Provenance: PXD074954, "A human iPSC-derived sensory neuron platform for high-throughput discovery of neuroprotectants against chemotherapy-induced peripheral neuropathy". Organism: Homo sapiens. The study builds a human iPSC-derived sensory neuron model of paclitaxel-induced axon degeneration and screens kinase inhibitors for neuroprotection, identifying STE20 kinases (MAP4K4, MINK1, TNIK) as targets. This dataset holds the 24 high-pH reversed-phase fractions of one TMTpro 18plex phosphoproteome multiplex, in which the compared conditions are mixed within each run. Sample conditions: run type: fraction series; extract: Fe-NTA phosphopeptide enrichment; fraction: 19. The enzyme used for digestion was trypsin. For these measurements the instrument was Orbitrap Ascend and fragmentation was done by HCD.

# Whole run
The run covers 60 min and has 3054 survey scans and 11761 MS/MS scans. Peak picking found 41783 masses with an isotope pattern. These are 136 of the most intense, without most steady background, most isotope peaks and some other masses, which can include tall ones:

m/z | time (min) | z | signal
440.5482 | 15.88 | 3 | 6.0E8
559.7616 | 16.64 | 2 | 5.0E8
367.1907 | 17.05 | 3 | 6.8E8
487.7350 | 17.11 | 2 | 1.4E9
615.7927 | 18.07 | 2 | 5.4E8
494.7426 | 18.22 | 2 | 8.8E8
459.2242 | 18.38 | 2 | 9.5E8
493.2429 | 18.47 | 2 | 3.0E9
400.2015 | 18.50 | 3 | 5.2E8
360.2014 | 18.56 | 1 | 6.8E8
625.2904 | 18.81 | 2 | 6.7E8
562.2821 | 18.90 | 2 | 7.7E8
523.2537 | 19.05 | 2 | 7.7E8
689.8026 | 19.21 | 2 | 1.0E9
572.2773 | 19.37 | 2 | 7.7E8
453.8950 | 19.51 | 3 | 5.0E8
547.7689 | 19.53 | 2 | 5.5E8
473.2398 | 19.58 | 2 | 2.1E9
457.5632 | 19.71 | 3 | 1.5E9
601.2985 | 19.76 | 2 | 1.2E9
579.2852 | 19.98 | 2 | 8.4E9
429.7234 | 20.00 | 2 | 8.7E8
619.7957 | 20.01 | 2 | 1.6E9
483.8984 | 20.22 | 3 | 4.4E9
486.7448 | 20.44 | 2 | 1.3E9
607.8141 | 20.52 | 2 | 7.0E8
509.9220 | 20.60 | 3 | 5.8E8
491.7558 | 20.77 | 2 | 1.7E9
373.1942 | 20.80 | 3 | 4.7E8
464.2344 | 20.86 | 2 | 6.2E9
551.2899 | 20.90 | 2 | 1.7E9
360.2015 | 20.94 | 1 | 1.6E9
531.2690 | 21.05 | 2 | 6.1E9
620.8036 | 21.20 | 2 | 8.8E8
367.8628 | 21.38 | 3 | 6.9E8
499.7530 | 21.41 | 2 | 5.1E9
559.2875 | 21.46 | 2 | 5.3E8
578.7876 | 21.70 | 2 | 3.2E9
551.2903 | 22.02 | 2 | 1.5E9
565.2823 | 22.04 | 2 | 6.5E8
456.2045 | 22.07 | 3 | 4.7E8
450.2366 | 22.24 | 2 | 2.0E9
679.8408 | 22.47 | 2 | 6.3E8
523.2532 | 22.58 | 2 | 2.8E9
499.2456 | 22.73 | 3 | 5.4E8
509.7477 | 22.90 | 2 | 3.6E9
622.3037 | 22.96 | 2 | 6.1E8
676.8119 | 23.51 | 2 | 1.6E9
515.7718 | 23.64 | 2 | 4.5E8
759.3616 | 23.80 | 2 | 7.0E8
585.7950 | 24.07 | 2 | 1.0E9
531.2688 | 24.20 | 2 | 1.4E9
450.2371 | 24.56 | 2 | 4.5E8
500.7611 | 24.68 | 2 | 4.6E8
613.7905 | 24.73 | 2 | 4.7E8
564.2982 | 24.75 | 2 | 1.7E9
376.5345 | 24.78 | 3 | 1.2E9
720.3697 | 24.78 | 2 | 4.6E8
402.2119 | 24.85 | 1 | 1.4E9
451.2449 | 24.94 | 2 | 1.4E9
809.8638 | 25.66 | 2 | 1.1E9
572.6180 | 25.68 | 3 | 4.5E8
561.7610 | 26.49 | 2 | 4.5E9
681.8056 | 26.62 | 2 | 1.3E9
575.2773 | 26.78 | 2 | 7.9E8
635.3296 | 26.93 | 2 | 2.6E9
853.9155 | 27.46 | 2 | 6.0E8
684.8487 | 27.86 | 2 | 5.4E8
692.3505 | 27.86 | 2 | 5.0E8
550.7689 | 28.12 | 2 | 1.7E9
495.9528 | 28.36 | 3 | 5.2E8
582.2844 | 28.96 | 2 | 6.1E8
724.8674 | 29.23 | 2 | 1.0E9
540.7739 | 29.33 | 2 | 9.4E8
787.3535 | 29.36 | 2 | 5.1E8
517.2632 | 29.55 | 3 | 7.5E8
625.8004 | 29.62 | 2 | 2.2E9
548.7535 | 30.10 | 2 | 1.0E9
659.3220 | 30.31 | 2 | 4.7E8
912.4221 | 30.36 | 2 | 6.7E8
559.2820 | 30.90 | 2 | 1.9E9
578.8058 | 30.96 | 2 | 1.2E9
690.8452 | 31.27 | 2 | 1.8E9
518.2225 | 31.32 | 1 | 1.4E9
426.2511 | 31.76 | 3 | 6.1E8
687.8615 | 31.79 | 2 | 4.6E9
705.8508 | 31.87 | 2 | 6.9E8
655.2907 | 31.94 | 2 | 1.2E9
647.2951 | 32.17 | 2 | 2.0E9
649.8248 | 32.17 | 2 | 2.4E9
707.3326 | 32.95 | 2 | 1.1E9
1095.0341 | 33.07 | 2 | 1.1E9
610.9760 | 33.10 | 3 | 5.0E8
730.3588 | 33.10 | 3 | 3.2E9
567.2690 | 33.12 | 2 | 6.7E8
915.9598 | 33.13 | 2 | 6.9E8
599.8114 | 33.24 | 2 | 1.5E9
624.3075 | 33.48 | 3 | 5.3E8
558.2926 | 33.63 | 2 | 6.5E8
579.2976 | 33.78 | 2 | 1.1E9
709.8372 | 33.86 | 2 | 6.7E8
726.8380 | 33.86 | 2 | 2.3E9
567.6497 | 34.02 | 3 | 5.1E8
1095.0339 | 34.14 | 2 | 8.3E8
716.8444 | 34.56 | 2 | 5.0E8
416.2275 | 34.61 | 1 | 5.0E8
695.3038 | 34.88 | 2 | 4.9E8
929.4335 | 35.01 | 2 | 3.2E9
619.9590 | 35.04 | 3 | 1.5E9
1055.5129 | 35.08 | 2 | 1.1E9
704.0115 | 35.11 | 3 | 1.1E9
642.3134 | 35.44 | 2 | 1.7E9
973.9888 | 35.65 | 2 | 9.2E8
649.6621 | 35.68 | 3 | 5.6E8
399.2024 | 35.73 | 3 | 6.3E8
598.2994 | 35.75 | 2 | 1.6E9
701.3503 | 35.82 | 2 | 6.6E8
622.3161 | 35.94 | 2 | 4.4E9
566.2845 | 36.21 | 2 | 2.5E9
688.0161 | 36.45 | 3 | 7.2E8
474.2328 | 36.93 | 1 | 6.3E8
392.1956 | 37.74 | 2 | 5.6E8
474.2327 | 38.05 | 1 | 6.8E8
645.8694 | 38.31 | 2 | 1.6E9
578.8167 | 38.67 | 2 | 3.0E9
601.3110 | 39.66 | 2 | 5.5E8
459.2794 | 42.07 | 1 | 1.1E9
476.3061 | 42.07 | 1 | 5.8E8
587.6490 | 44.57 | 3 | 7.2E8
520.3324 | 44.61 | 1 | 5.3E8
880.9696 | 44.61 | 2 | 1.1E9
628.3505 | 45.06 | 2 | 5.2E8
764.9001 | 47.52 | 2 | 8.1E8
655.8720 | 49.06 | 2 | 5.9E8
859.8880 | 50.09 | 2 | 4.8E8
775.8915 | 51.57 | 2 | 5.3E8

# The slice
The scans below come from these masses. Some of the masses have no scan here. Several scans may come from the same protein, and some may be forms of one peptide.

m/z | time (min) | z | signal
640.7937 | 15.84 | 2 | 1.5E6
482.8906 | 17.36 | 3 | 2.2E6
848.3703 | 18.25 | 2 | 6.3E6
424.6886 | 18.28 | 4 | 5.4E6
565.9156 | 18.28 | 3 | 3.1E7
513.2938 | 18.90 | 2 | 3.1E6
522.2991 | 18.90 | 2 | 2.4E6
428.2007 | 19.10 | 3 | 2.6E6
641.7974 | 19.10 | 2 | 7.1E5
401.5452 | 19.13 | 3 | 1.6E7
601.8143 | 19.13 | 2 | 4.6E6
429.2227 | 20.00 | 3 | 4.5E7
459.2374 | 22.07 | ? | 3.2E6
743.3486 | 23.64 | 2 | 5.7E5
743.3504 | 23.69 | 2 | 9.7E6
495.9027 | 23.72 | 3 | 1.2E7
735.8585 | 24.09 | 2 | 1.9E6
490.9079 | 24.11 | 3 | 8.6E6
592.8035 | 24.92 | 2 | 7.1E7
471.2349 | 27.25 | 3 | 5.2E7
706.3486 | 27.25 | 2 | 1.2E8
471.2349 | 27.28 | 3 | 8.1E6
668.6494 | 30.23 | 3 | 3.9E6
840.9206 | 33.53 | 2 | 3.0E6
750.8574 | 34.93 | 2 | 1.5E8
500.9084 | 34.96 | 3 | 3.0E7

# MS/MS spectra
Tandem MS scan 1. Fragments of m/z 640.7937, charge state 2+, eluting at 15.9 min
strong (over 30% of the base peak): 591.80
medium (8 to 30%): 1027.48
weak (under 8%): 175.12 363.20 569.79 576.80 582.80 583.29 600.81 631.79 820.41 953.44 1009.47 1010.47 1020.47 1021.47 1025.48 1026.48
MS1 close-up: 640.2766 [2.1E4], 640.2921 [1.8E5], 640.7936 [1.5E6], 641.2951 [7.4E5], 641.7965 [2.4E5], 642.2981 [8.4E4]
Peak annotations: y(1) (175.12), y(3) (363.20), precursor-H3PO4++ (591.80), precursor-H2O++ (631.79), b(6)-H3PO4 (820.41)
Ranking:
1. [TMTpro]-S[Phospho]GSSQSTSR: 0.30
2. [TMTpro]-SGS[Phospho]SQSTSR: 0.20
3. [TMTpro]-SGSS[Phospho]QSTSR: 0.20
4. [TMTpro]-SGSSQS[Phospho]TSR: 0.15
These differ only in where the modification sits.
Source protein: Serine/arginine repetitive matrix protein 2 (SRRM2, Q9UQ35)

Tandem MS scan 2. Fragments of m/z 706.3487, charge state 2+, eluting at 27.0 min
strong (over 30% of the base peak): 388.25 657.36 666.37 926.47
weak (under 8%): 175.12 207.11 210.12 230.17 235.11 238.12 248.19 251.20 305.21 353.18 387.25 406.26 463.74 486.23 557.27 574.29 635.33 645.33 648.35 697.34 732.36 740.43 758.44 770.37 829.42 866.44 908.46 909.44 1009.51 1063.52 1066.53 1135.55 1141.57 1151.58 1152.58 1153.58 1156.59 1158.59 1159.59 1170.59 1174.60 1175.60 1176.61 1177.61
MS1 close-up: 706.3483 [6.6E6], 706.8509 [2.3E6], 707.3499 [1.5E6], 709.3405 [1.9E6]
Peak annotations: y(1) (175.12), tag ion (305.21), PPSA internal (353.18), y(9)++ (463.74), b(1) (486.23), y(5)-NH3 (557.27), y(5) (574.29), y(6) (645.33), precursor-H3PO4++ (657.36), precursor-H2O++ (697.34), y(7) (732.36), b(5)-H3PO4 (740.43), y(8) (829.42), y(9)-H2O (908.46), y(9)-NH3 (909.44), y(9) (926.47)
Ranking:
1. [TMTpro]-T[Phospho]PPSAPSQSR: 0.99
Source protein: Serine/arginine repetitive matrix protein 2 (SRRM2, Q9UQ35)

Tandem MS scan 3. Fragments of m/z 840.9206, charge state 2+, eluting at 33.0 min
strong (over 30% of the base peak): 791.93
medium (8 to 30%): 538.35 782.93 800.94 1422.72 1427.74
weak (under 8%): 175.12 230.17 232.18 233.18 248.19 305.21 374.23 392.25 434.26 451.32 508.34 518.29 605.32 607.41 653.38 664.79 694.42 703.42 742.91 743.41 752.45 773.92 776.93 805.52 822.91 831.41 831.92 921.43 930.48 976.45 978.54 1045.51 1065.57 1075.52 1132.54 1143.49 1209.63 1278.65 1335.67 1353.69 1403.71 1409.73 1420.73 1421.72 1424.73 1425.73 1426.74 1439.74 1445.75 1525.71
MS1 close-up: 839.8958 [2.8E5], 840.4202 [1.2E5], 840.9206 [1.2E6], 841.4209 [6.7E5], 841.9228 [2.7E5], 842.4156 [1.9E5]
Peak annotations: tag ion (305.21), b(1) (392.25), y(1) (451.32), b(3)-H3PO4 (518.29), y(2) (538.35), b(4)-H3PO4 (605.32), y(3) (653.38), y(4) (752.45), precursor-H3PO4++ (791.93), b(6)-H3PO4 (831.41), precursor-H2O++ (831.92), b(7)-H3PO4 (930.48), y(6) (978.54), b(8)-H3PO4 (1045.51), y(7) (1065.57), b(9)-H3PO4 (1132.54), b(8) (1143.49)
Ranking:
1. [TMTpro]-SGS[Phospho]SPEVDSK[TMTpro]: 0.85
2. [TMTpro]-SGSS[Phospho]PEVDSK[TMTpro]: 0.05
3. [TMTpro]-S[Phospho]GSSPEVDSK[TMTpro]: 0.05
These differ only in where the modification sits.
Source protein: Serine/arginine repetitive matrix protein 2 (SRRM2, Q9UQ35)

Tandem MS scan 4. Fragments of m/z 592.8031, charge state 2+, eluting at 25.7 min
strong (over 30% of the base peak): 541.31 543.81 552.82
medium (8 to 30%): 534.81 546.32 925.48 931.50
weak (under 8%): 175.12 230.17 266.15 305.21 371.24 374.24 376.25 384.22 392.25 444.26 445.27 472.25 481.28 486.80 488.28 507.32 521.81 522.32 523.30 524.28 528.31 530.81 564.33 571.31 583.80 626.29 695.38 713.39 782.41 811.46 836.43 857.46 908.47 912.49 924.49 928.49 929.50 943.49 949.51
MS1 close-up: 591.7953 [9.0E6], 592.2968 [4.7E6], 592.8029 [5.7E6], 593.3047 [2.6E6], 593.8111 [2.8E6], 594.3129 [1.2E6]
Peak annotations: y(1) (175.12), PPA internal (266.15), tag ion (305.21), y(4) (444.26), b(2)-H3PO4 (445.27), y(5)-H2O (523.30), y(5)-NH3 (524.28), y(5) (541.31), precursor-H3PO4++ (543.81), b(3)-H3PO4 (546.32), precursor-H2O++ (583.80), b(3)-H2O (626.29), y(7)-H2O (695.38), y(7) (713.39), b(6)-H3PO4 (811.46), b(7)-H3PO4 (912.49)
Ranking:
1. [TMTpro]-S[Phospho]ATPPATR: 0.75
2. [TMTpro]-SAT[Phospho]PPATR: 0.20
These differ only in where the modification sits.
Source protein: Serine/arginine repetitive matrix protein 2 (SRRM2, Q9UQ35)

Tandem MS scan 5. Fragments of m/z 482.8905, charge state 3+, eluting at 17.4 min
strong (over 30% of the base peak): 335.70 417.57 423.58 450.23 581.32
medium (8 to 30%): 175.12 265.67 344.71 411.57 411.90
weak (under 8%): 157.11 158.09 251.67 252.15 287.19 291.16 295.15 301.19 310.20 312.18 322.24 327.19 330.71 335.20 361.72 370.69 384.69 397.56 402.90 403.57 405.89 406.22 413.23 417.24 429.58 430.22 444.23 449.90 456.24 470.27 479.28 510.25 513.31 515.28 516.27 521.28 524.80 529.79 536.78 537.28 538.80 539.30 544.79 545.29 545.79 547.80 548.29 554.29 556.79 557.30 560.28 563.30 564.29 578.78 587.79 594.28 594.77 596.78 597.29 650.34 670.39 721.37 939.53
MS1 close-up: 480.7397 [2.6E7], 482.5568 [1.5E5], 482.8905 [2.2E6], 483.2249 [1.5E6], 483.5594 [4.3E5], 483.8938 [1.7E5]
Peak annotations: y(1)-H2O (157.11), y(1)-NH3 (158.09), y(1) (175.12), b(2)-H3PO4++ (265.67), y(5)++ (291.16), y(2)-NH3 (295.15), b(3)-H3PO4++ (301.19), y(2) (312.18), b(4)-H3PO4++ (384.69), y(3) (413.23), precursor-H3PO4+++ (450.23), y(5)-H2O (563.30), y(5)-NH3 (564.29), y(5) (581.32), b(8)-H3PO4++ (587.79), y(6)-H3PO4 (650.34), y(7)-H3PO4 (721.37)
Ranking:
1. [TMTpro]-S[Phospho]RAS[Phospho]PATHR: 0.99
Source protein: Serine/arginine repetitive matrix protein 2 (SRRM2, Q9UQ35)

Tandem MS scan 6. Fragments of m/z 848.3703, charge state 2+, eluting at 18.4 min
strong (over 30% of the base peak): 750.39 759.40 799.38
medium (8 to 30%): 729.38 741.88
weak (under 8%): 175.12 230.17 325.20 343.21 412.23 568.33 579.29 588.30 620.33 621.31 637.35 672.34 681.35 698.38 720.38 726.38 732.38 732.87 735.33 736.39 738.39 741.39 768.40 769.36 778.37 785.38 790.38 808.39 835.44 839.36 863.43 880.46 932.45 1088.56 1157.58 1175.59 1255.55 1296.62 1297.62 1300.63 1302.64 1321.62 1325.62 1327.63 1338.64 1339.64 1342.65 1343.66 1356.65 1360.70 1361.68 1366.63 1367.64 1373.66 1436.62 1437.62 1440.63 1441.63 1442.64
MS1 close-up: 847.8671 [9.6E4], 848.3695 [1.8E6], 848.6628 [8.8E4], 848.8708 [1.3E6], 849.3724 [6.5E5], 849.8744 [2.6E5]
Peak annotations: y(1) (175.12), y(3)-H2O (325.20), y(3) (343.21), y(4)-H3PO4 (412.23), y(5)-H3PO4 (568.33), a(5) (698.38), b(5) (726.38), y(6)-H3PO4 (735.33), precursor-H3PO4++ (799.38), a(6) (835.44), precursor-H2O++ (839.36), b(6) (863.43), b(7)-H3PO4 (932.45), b(8)-H3PO4 (1088.56), b(9)-H3PO4 (1255.55)
Ranking:
1. [TMTpro]-GGSGYHS[Phospho]RS[Phospho]PAR: 0.99
Source protein: Serine/arginine repetitive matrix protein 2 (SRRM2, Q9UQ35)

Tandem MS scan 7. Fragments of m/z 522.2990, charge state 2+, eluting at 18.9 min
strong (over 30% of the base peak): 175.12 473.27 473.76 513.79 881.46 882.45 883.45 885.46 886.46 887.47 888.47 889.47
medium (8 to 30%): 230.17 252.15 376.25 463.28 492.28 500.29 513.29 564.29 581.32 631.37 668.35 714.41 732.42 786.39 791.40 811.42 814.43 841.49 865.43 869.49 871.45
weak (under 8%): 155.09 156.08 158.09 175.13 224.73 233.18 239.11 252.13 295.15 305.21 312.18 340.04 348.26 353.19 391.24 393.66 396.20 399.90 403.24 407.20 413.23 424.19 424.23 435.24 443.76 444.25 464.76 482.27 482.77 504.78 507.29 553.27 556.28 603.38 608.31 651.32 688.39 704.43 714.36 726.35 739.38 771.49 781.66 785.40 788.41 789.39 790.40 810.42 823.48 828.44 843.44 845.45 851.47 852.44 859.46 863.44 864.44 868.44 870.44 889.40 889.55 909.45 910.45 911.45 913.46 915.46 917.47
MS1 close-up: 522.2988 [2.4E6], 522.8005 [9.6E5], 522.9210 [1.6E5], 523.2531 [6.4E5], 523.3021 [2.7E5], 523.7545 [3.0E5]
Against scan 5, this peptide measures about 403.07 Da lighter. The peaks in common include that scan's y(1), y(2), y(3) and y(5).
Peak annotations: y(1)-NH3 (158.09), y(1) (175.12), y(2)-NH3 (295.15), tag ion (305.21), y(2) (312.18), a(1) (348.26), b(1) (376.25), y(3)-NH3 (396.20), PATH internal (407.20), y(3) (413.23), b(6)++ (435.24), b(2) (463.28), precursor-H2O++ (513.29), precursor-NH3++ (513.79), y(5)-NH3 (564.29), y(5) (581.32), a(4) (603.38), b(4) (631.37), y(6)-NH3 (651.32), y(6) (668.35), a(5) (704.43), b(5)-H2O (714.41), b(5) (732.42), b(6)-H2O (851.47)
Ranking:
1. [TMTpro]-ASPATHR: 0.95
Source protein: Serine/arginine repetitive matrix protein 2 (SRRM2, Q9UQ35)

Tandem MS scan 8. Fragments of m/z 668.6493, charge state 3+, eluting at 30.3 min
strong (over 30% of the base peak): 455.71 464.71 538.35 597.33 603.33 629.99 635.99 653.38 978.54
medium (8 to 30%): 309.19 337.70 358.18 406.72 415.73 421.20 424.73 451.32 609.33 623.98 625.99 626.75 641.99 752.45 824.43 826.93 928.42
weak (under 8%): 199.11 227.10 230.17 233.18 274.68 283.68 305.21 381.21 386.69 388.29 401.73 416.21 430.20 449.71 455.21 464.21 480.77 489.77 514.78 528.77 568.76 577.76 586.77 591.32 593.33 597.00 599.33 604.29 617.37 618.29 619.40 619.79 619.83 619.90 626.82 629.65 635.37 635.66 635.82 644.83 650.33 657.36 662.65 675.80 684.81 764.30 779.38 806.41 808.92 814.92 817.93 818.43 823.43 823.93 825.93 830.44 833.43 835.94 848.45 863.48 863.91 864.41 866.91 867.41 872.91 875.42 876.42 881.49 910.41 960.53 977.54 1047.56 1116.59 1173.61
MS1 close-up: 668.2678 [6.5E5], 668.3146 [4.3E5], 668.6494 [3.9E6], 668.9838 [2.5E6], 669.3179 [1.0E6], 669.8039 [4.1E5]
Peak annotations: b(2)++ (274.68), tag ion (305.21), b(3)-H3PO4++ (309.19), b(4)-H3PO4++ (337.70), b(3)++ (358.18), b(5)-H3PO4++ (381.21), b(4)++ (386.69), b(5)-H2O++ (421.20), b(5)++ (430.20), y(1) (451.32), b(6)-H3PO4++ (464.71), y(6)-H2O++ (480.77), y(6)++ (489.77), y(2) (538.35), b(8)-H3PO4++ (577.76), b(3)-H3PO4 (617.37), b(8)++ (626.75), y(3)-H2O (635.37), precursor-H3PO4+++ (635.99), y(3) (653.38), precursor-H2O+++ (662.65), b(10)-H3PO4++ (684.81), y(4) (752.45), y(5)-H2O (863.48), y(5) (881.49), b(6)-H3PO4 (928.42), y(6)-H2O (960.53), y(6) (978.54), y(7)-H3PO4 (1047.56)
Ranking:
1. [TMTpro]-SRS[Phospho]GSS[Phospho]PEVDSK[TMTpro]: 0.50
2. [TMTpro]-S[Phospho]RSGSS[Phospho]PEVDSK[TMTpro]: 0.50
These differ only in where the modification sits.
Source protein: Serine/arginine repetitive matrix protein 2 (SRRM2, Q9UQ35)

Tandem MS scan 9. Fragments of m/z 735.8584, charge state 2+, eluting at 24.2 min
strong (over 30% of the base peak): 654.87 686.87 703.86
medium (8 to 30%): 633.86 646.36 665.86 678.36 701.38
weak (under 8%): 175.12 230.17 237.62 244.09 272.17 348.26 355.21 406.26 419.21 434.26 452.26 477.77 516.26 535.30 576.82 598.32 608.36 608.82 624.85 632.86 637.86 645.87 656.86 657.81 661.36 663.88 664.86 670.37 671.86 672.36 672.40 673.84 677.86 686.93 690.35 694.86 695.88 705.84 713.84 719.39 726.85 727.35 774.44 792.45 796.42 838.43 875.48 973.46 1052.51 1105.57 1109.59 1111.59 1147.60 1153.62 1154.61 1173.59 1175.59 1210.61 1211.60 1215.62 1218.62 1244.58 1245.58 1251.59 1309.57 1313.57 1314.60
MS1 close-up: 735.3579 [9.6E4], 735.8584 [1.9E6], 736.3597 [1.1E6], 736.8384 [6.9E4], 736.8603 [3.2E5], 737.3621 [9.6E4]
Peak annotations: y(1) (175.12), y(3)-CH4SO (355.21), a(1) (406.26), y(3) (419.21), b(1) (434.26), b(6)-H3PO4++ (477.77), b(2) (535.30), y(5)-CH4SO (608.36), y(5) (672.36), precursor-H3PO4++ (686.87), b(4)-H3PO4 (701.38), precursor-CH4SO++ (703.86), precursor-H2O++ (726.85), precursor-NH3++ (727.35), y(7)-H3PO4 (838.43), y(8)-CH4SO (973.46), b(6) (1052.51)
Ranking:
1. [TMTpro]-ETPS[Phospho]PRPM[Oxidation]R: 0.99
Source protein: Serine/arginine repetitive matrix protein 2 (SRRM2, Q9UQ35)

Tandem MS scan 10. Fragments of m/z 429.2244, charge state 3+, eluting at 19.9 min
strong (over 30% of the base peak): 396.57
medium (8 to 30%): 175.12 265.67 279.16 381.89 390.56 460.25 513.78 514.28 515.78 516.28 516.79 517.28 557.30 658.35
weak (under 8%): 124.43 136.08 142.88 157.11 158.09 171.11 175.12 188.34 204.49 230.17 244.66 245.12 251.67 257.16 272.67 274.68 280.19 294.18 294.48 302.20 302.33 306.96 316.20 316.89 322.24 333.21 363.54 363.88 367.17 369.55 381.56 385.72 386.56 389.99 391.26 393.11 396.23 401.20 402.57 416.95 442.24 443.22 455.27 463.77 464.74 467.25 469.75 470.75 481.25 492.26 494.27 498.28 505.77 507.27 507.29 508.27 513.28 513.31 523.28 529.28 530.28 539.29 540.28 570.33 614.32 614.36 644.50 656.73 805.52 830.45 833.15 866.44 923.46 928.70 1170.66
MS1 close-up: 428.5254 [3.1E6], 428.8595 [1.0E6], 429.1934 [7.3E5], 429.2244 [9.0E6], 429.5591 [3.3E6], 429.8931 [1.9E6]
Peak annotations: y(1)-H2O (157.11), y(1)-NH3 (158.09), y(1) (175.12), y(2)-NH3 (245.12), b(2)-H3PO4++ (265.67), y(5)++ (279.16), b(3)-H3PO4++ (316.20), precursor-H3PO4+++ (396.57), y(4)-H2O (442.24), y(4)-NH3 (443.22), y(4) (460.25), b(6)-H3PO4++ (463.77), b(7)-H3PO4++ (507.29), y(5)-H2O (539.29), y(5)-NH3 (540.28), y(5) (557.30), y(6) (658.35), b(5) (923.46)
Ranking:
1. [TMTpro]-S[Phospho]RTPPTSR: 0.95
Source protein: Serine/arginine repetitive matrix protein 2 (SRRM2, Q9UQ35)

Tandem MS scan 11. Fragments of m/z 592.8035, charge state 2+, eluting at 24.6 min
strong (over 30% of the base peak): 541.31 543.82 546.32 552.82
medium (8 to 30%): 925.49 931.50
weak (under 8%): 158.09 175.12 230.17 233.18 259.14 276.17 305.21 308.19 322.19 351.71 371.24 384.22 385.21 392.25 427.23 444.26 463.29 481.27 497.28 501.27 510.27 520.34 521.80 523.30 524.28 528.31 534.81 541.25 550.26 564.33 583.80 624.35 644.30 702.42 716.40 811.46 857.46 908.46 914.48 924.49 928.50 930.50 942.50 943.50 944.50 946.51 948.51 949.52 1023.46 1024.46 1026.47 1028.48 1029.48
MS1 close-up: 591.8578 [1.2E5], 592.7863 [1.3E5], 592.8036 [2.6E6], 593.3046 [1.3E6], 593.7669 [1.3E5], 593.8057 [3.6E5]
Peak annotations: y(1)-NH3 (158.09), y(1) (175.12), y(2)-NH3 (259.14), y(2) (276.17), tag ion (305.21), b(1) (392.25), y(4)-NH3 (427.23), y(4) (444.26), b(2) (463.29), y(5)-H2O (523.30), y(5)-NH3 (524.28), y(5) (541.31), precursor-H3PO4++ (543.82), b(3)-H3PO4 (546.32), precursor-H2O++ (583.80), y(6)-H3PO4 (624.35), b(3) (644.30), b(6)-H3PO4 (811.46)
Ranking:
1. [TMTpro]-SAT[Phospho]PPATR: 0.99
Source protein: Serine/arginine repetitive matrix protein 2 (SRRM2, Q9UQ35)

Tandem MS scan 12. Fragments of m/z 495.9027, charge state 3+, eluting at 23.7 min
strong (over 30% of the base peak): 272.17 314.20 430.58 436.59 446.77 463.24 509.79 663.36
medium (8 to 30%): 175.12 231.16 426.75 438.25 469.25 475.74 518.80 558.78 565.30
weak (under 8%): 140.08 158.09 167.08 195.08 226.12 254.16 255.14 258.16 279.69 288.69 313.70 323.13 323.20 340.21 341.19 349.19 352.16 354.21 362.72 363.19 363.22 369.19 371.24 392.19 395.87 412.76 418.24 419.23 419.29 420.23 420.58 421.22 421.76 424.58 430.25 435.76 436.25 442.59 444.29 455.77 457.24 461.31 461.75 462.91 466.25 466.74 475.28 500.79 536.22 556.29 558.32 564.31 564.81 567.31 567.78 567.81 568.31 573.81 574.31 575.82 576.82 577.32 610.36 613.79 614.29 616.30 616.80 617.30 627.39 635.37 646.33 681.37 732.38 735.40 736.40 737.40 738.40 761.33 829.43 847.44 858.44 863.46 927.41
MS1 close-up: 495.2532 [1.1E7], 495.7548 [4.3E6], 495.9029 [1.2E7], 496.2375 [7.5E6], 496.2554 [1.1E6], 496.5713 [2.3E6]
Peak annotations: y(1)-NH3 (158.09), y(1) (175.12), PQ internal (226.12), b(1)++ (231.16), y(2)-H2O (254.16), y(2)-NH3 (255.14), y(2) (272.17), b(2)++ (279.69), b(3)-H3PO4++ (314.20), y(3)-H3PO4 (341.19), b(4)-H3PO4++ (362.72), b(3)++ (363.19), b(5)-H3PO4++ (426.75), y(4)-H3PO4 (438.25), b(1) (461.31), precursor-H3PO4+++ (463.24), b(5)-H2O++ (466.74), b(6)-H3PO4++ (475.28), b(5)++ (475.74), y(4) (536.22), b(7)-H3PO4++ (558.78), b(3)-H3PO4 (627.39), y(6)-H3PO4 (663.36), y(6) (761.33), y(8)-H3PO4 (927.41)
Ranking:
1. [TMTpro]-RPS[Phospho]PQPS[Phospho]PR: 0.99
Source protein: Serine/arginine repetitive matrix protein 2 (SRRM2, Q9UQ35)

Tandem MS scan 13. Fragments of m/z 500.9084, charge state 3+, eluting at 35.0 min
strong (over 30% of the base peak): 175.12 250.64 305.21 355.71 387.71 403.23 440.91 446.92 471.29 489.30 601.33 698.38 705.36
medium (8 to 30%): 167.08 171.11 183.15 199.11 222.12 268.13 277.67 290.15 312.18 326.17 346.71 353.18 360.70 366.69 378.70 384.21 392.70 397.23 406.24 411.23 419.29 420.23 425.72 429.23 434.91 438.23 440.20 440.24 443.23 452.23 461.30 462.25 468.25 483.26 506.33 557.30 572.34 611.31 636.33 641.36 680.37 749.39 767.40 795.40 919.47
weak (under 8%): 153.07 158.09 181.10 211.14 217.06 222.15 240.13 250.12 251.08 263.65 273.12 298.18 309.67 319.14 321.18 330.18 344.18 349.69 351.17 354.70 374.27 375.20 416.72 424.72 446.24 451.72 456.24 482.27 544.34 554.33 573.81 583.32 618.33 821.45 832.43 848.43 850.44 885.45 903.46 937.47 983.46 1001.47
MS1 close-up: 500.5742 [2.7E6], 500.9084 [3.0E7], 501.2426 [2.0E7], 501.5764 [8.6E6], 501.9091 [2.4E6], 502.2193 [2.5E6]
Peak annotations: y(1)-NH3 (158.09), y(1) (175.12), y(4)++ (250.64), y(2)-NH3 (273.12), y(2) (290.15), tag ion (305.21), PLD internal (326.17), y(6)++ (349.69), a(1) (374.27), y(7)-H3PO4++ (384.21), y(3) (403.23), a(2) (461.30), precursor-H3PO4+++ (468.25), b(2)-H2O (471.29), y(4)-H2O (482.27), y(4)-NH3 (483.26), b(2) (489.30), b(3)-CH4SO (572.34), y(5)-H2O (583.32), y(5) (601.33), b(3)-H2O (618.33), b(3) (636.33), y(6)-H2O (680.37), y(6) (698.38), b(4)-H3PO4 (705.36), y(7)-H3PO4 (767.40), b(6)-H3PO4 (903.46), y(9)-H3PO4 (1001.47)
Ranking:
1. [TMTpro]-PSM[Oxidation]S[Phospho]PTPLDR: 0.98
Source protein: Serine/arginine repetitive matrix protein 2 (SRRM2, Q9UQ35)

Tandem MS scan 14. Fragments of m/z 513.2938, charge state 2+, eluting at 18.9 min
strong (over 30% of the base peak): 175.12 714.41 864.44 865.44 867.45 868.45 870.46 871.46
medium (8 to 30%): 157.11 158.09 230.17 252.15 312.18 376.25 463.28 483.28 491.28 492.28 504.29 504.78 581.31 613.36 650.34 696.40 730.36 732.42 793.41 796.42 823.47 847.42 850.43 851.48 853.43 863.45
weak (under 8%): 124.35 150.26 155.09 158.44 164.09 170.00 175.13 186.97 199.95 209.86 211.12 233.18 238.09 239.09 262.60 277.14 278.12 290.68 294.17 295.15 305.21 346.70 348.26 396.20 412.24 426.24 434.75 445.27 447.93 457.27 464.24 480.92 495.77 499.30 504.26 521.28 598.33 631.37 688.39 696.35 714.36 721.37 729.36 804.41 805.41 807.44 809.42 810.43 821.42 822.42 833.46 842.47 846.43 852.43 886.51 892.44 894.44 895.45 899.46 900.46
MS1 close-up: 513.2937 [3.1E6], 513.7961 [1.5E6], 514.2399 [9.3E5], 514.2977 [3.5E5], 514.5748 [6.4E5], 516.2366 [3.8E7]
Peak annotations: -
Ranking: no peptide assigned

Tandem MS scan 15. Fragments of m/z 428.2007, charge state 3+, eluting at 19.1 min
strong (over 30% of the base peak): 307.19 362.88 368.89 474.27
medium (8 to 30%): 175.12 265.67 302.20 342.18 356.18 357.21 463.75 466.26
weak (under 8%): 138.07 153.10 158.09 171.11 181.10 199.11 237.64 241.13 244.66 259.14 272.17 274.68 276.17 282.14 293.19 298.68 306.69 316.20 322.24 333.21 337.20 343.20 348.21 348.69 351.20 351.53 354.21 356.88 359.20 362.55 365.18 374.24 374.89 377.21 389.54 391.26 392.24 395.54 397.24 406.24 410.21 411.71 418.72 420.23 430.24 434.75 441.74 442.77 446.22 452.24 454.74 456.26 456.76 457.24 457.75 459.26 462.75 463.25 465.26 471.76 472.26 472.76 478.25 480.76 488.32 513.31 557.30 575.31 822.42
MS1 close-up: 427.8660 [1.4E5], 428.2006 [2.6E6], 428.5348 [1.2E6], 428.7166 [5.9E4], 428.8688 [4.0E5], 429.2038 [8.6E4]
Peak annotations: y(1)-NH3 (158.09), y(1) (175.12), y(4)++ (237.64), y(2)-NH3 (259.14), b(2)-H3PO4++ (265.67), y(2) (276.17), b(3)-H3PO4++ (356.18), y(6)-H3PO4++ (357.21), y(3)-H2O (359.20), y(3) (377.21), precursor-H3PO4+++ (395.54), y(4)-H2O (456.26), y(4)-NH3 (457.24), y(4) (474.27), y(5)-H3PO4 (557.30)
Ranking:
1. [TMTpro]-S[Phospho]RT[Phospho]PTTR: 0.99
Source protein: Serine/arginine repetitive matrix protein 2 (SRRM2, Q9UQ35)

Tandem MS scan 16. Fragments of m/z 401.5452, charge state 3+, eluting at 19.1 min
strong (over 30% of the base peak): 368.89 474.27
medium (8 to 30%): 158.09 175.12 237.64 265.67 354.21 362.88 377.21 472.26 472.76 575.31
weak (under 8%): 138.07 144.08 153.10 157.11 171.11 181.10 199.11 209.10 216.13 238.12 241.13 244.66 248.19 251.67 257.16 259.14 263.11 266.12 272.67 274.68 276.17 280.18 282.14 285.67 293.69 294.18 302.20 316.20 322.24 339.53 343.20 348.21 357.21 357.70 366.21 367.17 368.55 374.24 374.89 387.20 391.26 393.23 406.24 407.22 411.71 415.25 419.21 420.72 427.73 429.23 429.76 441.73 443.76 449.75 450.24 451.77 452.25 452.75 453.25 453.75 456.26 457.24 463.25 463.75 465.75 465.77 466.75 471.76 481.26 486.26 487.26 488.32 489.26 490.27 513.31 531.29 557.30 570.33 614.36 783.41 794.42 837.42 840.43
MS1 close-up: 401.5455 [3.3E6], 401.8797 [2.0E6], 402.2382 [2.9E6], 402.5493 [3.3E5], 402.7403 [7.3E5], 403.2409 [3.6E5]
Against scan 15, this peptide measures about 79.97 Da lighter. Recurring here: scan 15's y(1), y(2), y(3), y(4) and y(4)++.
Peak annotations: y(1)-H2O (157.11), y(1)-NH3 (158.09), TP-CO internal (171.11), y(1) (175.12), TP-H2O internal (181.10), TP internal (199.11), y(4)++ (237.64), y(2)-NH3 (259.14), b(2)-H3PO4++ (265.67), y(2) (276.17), b(3)-H3PO4++ (316.20), y(6)-H2O++ (357.21), y(6)-NH3++ (357.70), y(6)++ (366.21), precursor-H3PO4+++ (368.89), y(3) (377.21), b(5)-H3PO4++ (415.25), y(4)-H2O (456.26), y(4)-NH3 (457.24), b(6)-H3PO4++ (465.77), y(4) (474.27), y(5)-H2O (557.30), y(5) (575.31)
Ranking:
1. [TMTpro]-S[Phospho]RTPTTR: 0.95
Source protein: Serine/arginine repetitive matrix protein 2 (SRRM2, Q9UQ35)

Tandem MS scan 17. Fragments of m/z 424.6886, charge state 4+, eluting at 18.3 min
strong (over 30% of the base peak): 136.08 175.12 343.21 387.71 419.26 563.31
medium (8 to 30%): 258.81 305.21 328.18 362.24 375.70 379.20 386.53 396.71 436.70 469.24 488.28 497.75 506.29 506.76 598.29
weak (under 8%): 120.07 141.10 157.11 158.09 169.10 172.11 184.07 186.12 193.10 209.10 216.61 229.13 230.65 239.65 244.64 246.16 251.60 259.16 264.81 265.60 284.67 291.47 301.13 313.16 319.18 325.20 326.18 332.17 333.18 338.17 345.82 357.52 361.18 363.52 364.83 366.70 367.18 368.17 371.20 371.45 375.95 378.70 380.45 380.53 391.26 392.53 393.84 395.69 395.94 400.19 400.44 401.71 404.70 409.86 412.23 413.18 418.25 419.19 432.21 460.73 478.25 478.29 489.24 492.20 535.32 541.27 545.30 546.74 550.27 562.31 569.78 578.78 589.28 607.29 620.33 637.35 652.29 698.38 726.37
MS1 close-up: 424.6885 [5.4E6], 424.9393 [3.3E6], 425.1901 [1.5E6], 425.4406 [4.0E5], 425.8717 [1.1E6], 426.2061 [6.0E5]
Same neutral mass as scan 6, at another charge and at about the same time. Recurring here: scan 6's b(5), y(1) and y(3).
Peak annotations: Imm-Y (136.08), PA-CO internal (141.10), y(1)-H2O (157.11), y(1)-NH3 (158.09), PA internal (169.10), y(3)++ (172.11), y(1) (175.12), y(2)-NH3 (229.13), y(2) (246.16), y(5)-H3PO4++ (284.67), YH internal (301.13), tag ion (305.21), y(3)-H2O (325.20), y(3)-NH3 (326.18), y(3) (343.21), b(1) (362.24), y(6)-H3PO4++ (368.17), a(2) (391.26), precursor-H3PO4++++ (400.19), precursor-H3PO4++++ M+1 (400.44), y(4)-H3PO4 (412.23), b(2) (419.26), y(7)-H3PO4++ (436.70), a(3) (478.29), b(3)-H2O (488.28), y(4)-H2O (492.20), b(3) (506.29), a(4) (535.32), b(4)-H2O (545.30), y(9)-H3PO4++ (546.74), b(4) (563.31), a(5) (698.38), b(5) (726.37)
Ranking:
1. [TMTpro]-GGSGYHS[Phospho]RS[Phospho]PAR: 0.98
Source protein: Serine/arginine repetitive matrix protein 2 (SRRM2, Q9UQ35)

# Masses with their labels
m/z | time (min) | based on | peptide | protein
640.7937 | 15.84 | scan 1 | [TMTpro]-S[Phospho]GSSQSTSR (site uncertain) | SRRM2
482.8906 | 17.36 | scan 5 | [TMTpro]-S[Phospho]RAS[Phospho]PATHR | SRRM2
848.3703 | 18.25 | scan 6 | [TMTpro]-GGSGYHS[Phospho]RS[Phospho]PAR | SRRM2
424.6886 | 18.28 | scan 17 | [TMTpro]-GGSGYHS[Phospho]RS[Phospho]PAR | SRRM2
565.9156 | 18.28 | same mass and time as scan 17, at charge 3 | [TMTpro]-GGSGYHS[Phospho]RS[Phospho]PAR | SRRM2
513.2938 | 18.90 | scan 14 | unlabelled | -
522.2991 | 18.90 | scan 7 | [TMTpro]-ASPATHR | SRRM2
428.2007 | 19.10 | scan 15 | [TMTpro]-S[Phospho]RT[Phospho]PTTR | SRRM2
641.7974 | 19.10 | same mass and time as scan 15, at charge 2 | [TMTpro]-S[Phospho]RT[Phospho]PTTR | SRRM2
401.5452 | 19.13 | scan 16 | [TMTpro]-S[Phospho]RTPTTR | SRRM2
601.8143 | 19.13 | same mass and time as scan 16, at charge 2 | [TMTpro]-S[Phospho]RTPTTR | SRRM2
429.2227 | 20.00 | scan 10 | [TMTpro]-S[Phospho]RTPPTSR | SRRM2
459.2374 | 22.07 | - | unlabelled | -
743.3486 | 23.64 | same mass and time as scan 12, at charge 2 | [TMTpro]-RPS[Phospho]PQPS[Phospho]PR | SRRM2
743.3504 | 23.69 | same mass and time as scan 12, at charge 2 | [TMTpro]-RPS[Phospho]PQPS[Phospho]PR | SRRM2
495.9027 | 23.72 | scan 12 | [TMTpro]-RPS[Phospho]PQPS[Phospho]PR | SRRM2
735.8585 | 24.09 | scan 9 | [TMTpro]-ETPS[Phospho]PRPM[Oxidation]R | SRRM2
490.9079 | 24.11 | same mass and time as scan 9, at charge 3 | [TMTpro]-ETPS[Phospho]PRPM[Oxidation]R | SRRM2
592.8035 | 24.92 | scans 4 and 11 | [TMTpro]-SAT[Phospho]PPATR | SRRM2
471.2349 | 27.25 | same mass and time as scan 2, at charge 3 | [TMTpro]-T[Phospho]PPSAPSQSR | SRRM2
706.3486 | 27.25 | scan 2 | [TMTpro]-T[Phospho]PPSAPSQSR | SRRM2
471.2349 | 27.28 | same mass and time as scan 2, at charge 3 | [TMTpro]-T[Phospho]PPSAPSQSR | SRRM2
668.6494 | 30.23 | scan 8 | [TMTpro]-SRS[Phospho]GSS[Phospho]PEVDSK[TMTpro] (site uncertain) | SRRM2
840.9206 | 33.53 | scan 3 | [TMTpro]-SGS[Phospho]SPEVDSK[TMTpro] (site uncertain) | SRRM2
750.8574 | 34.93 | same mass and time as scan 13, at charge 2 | [TMTpro]-PSM[Oxidation]S[Phospho]PTPLDR | SRRM2
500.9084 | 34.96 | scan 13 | [TMTpro]-PSM[Oxidation]S[Phospho]PTPLDR | SRRM2

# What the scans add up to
- Scans 1, 2, 3, 4, 5, 6, 7, 8, 9, 10, 11, 12, 13, 15, 16 and 17: 13 peptides of Serine/arginine repetitive matrix protein 2 (SRRM2, Q9UQ35). These scans cover residues 1577-1588, 1791-1799, 1816-1827, 1842-1849, 1866-1874, 1937-1943, 2090-2097, 2120-2129, 2409-2418, 2700-2708 and 2737-2745 of its 2752 residues.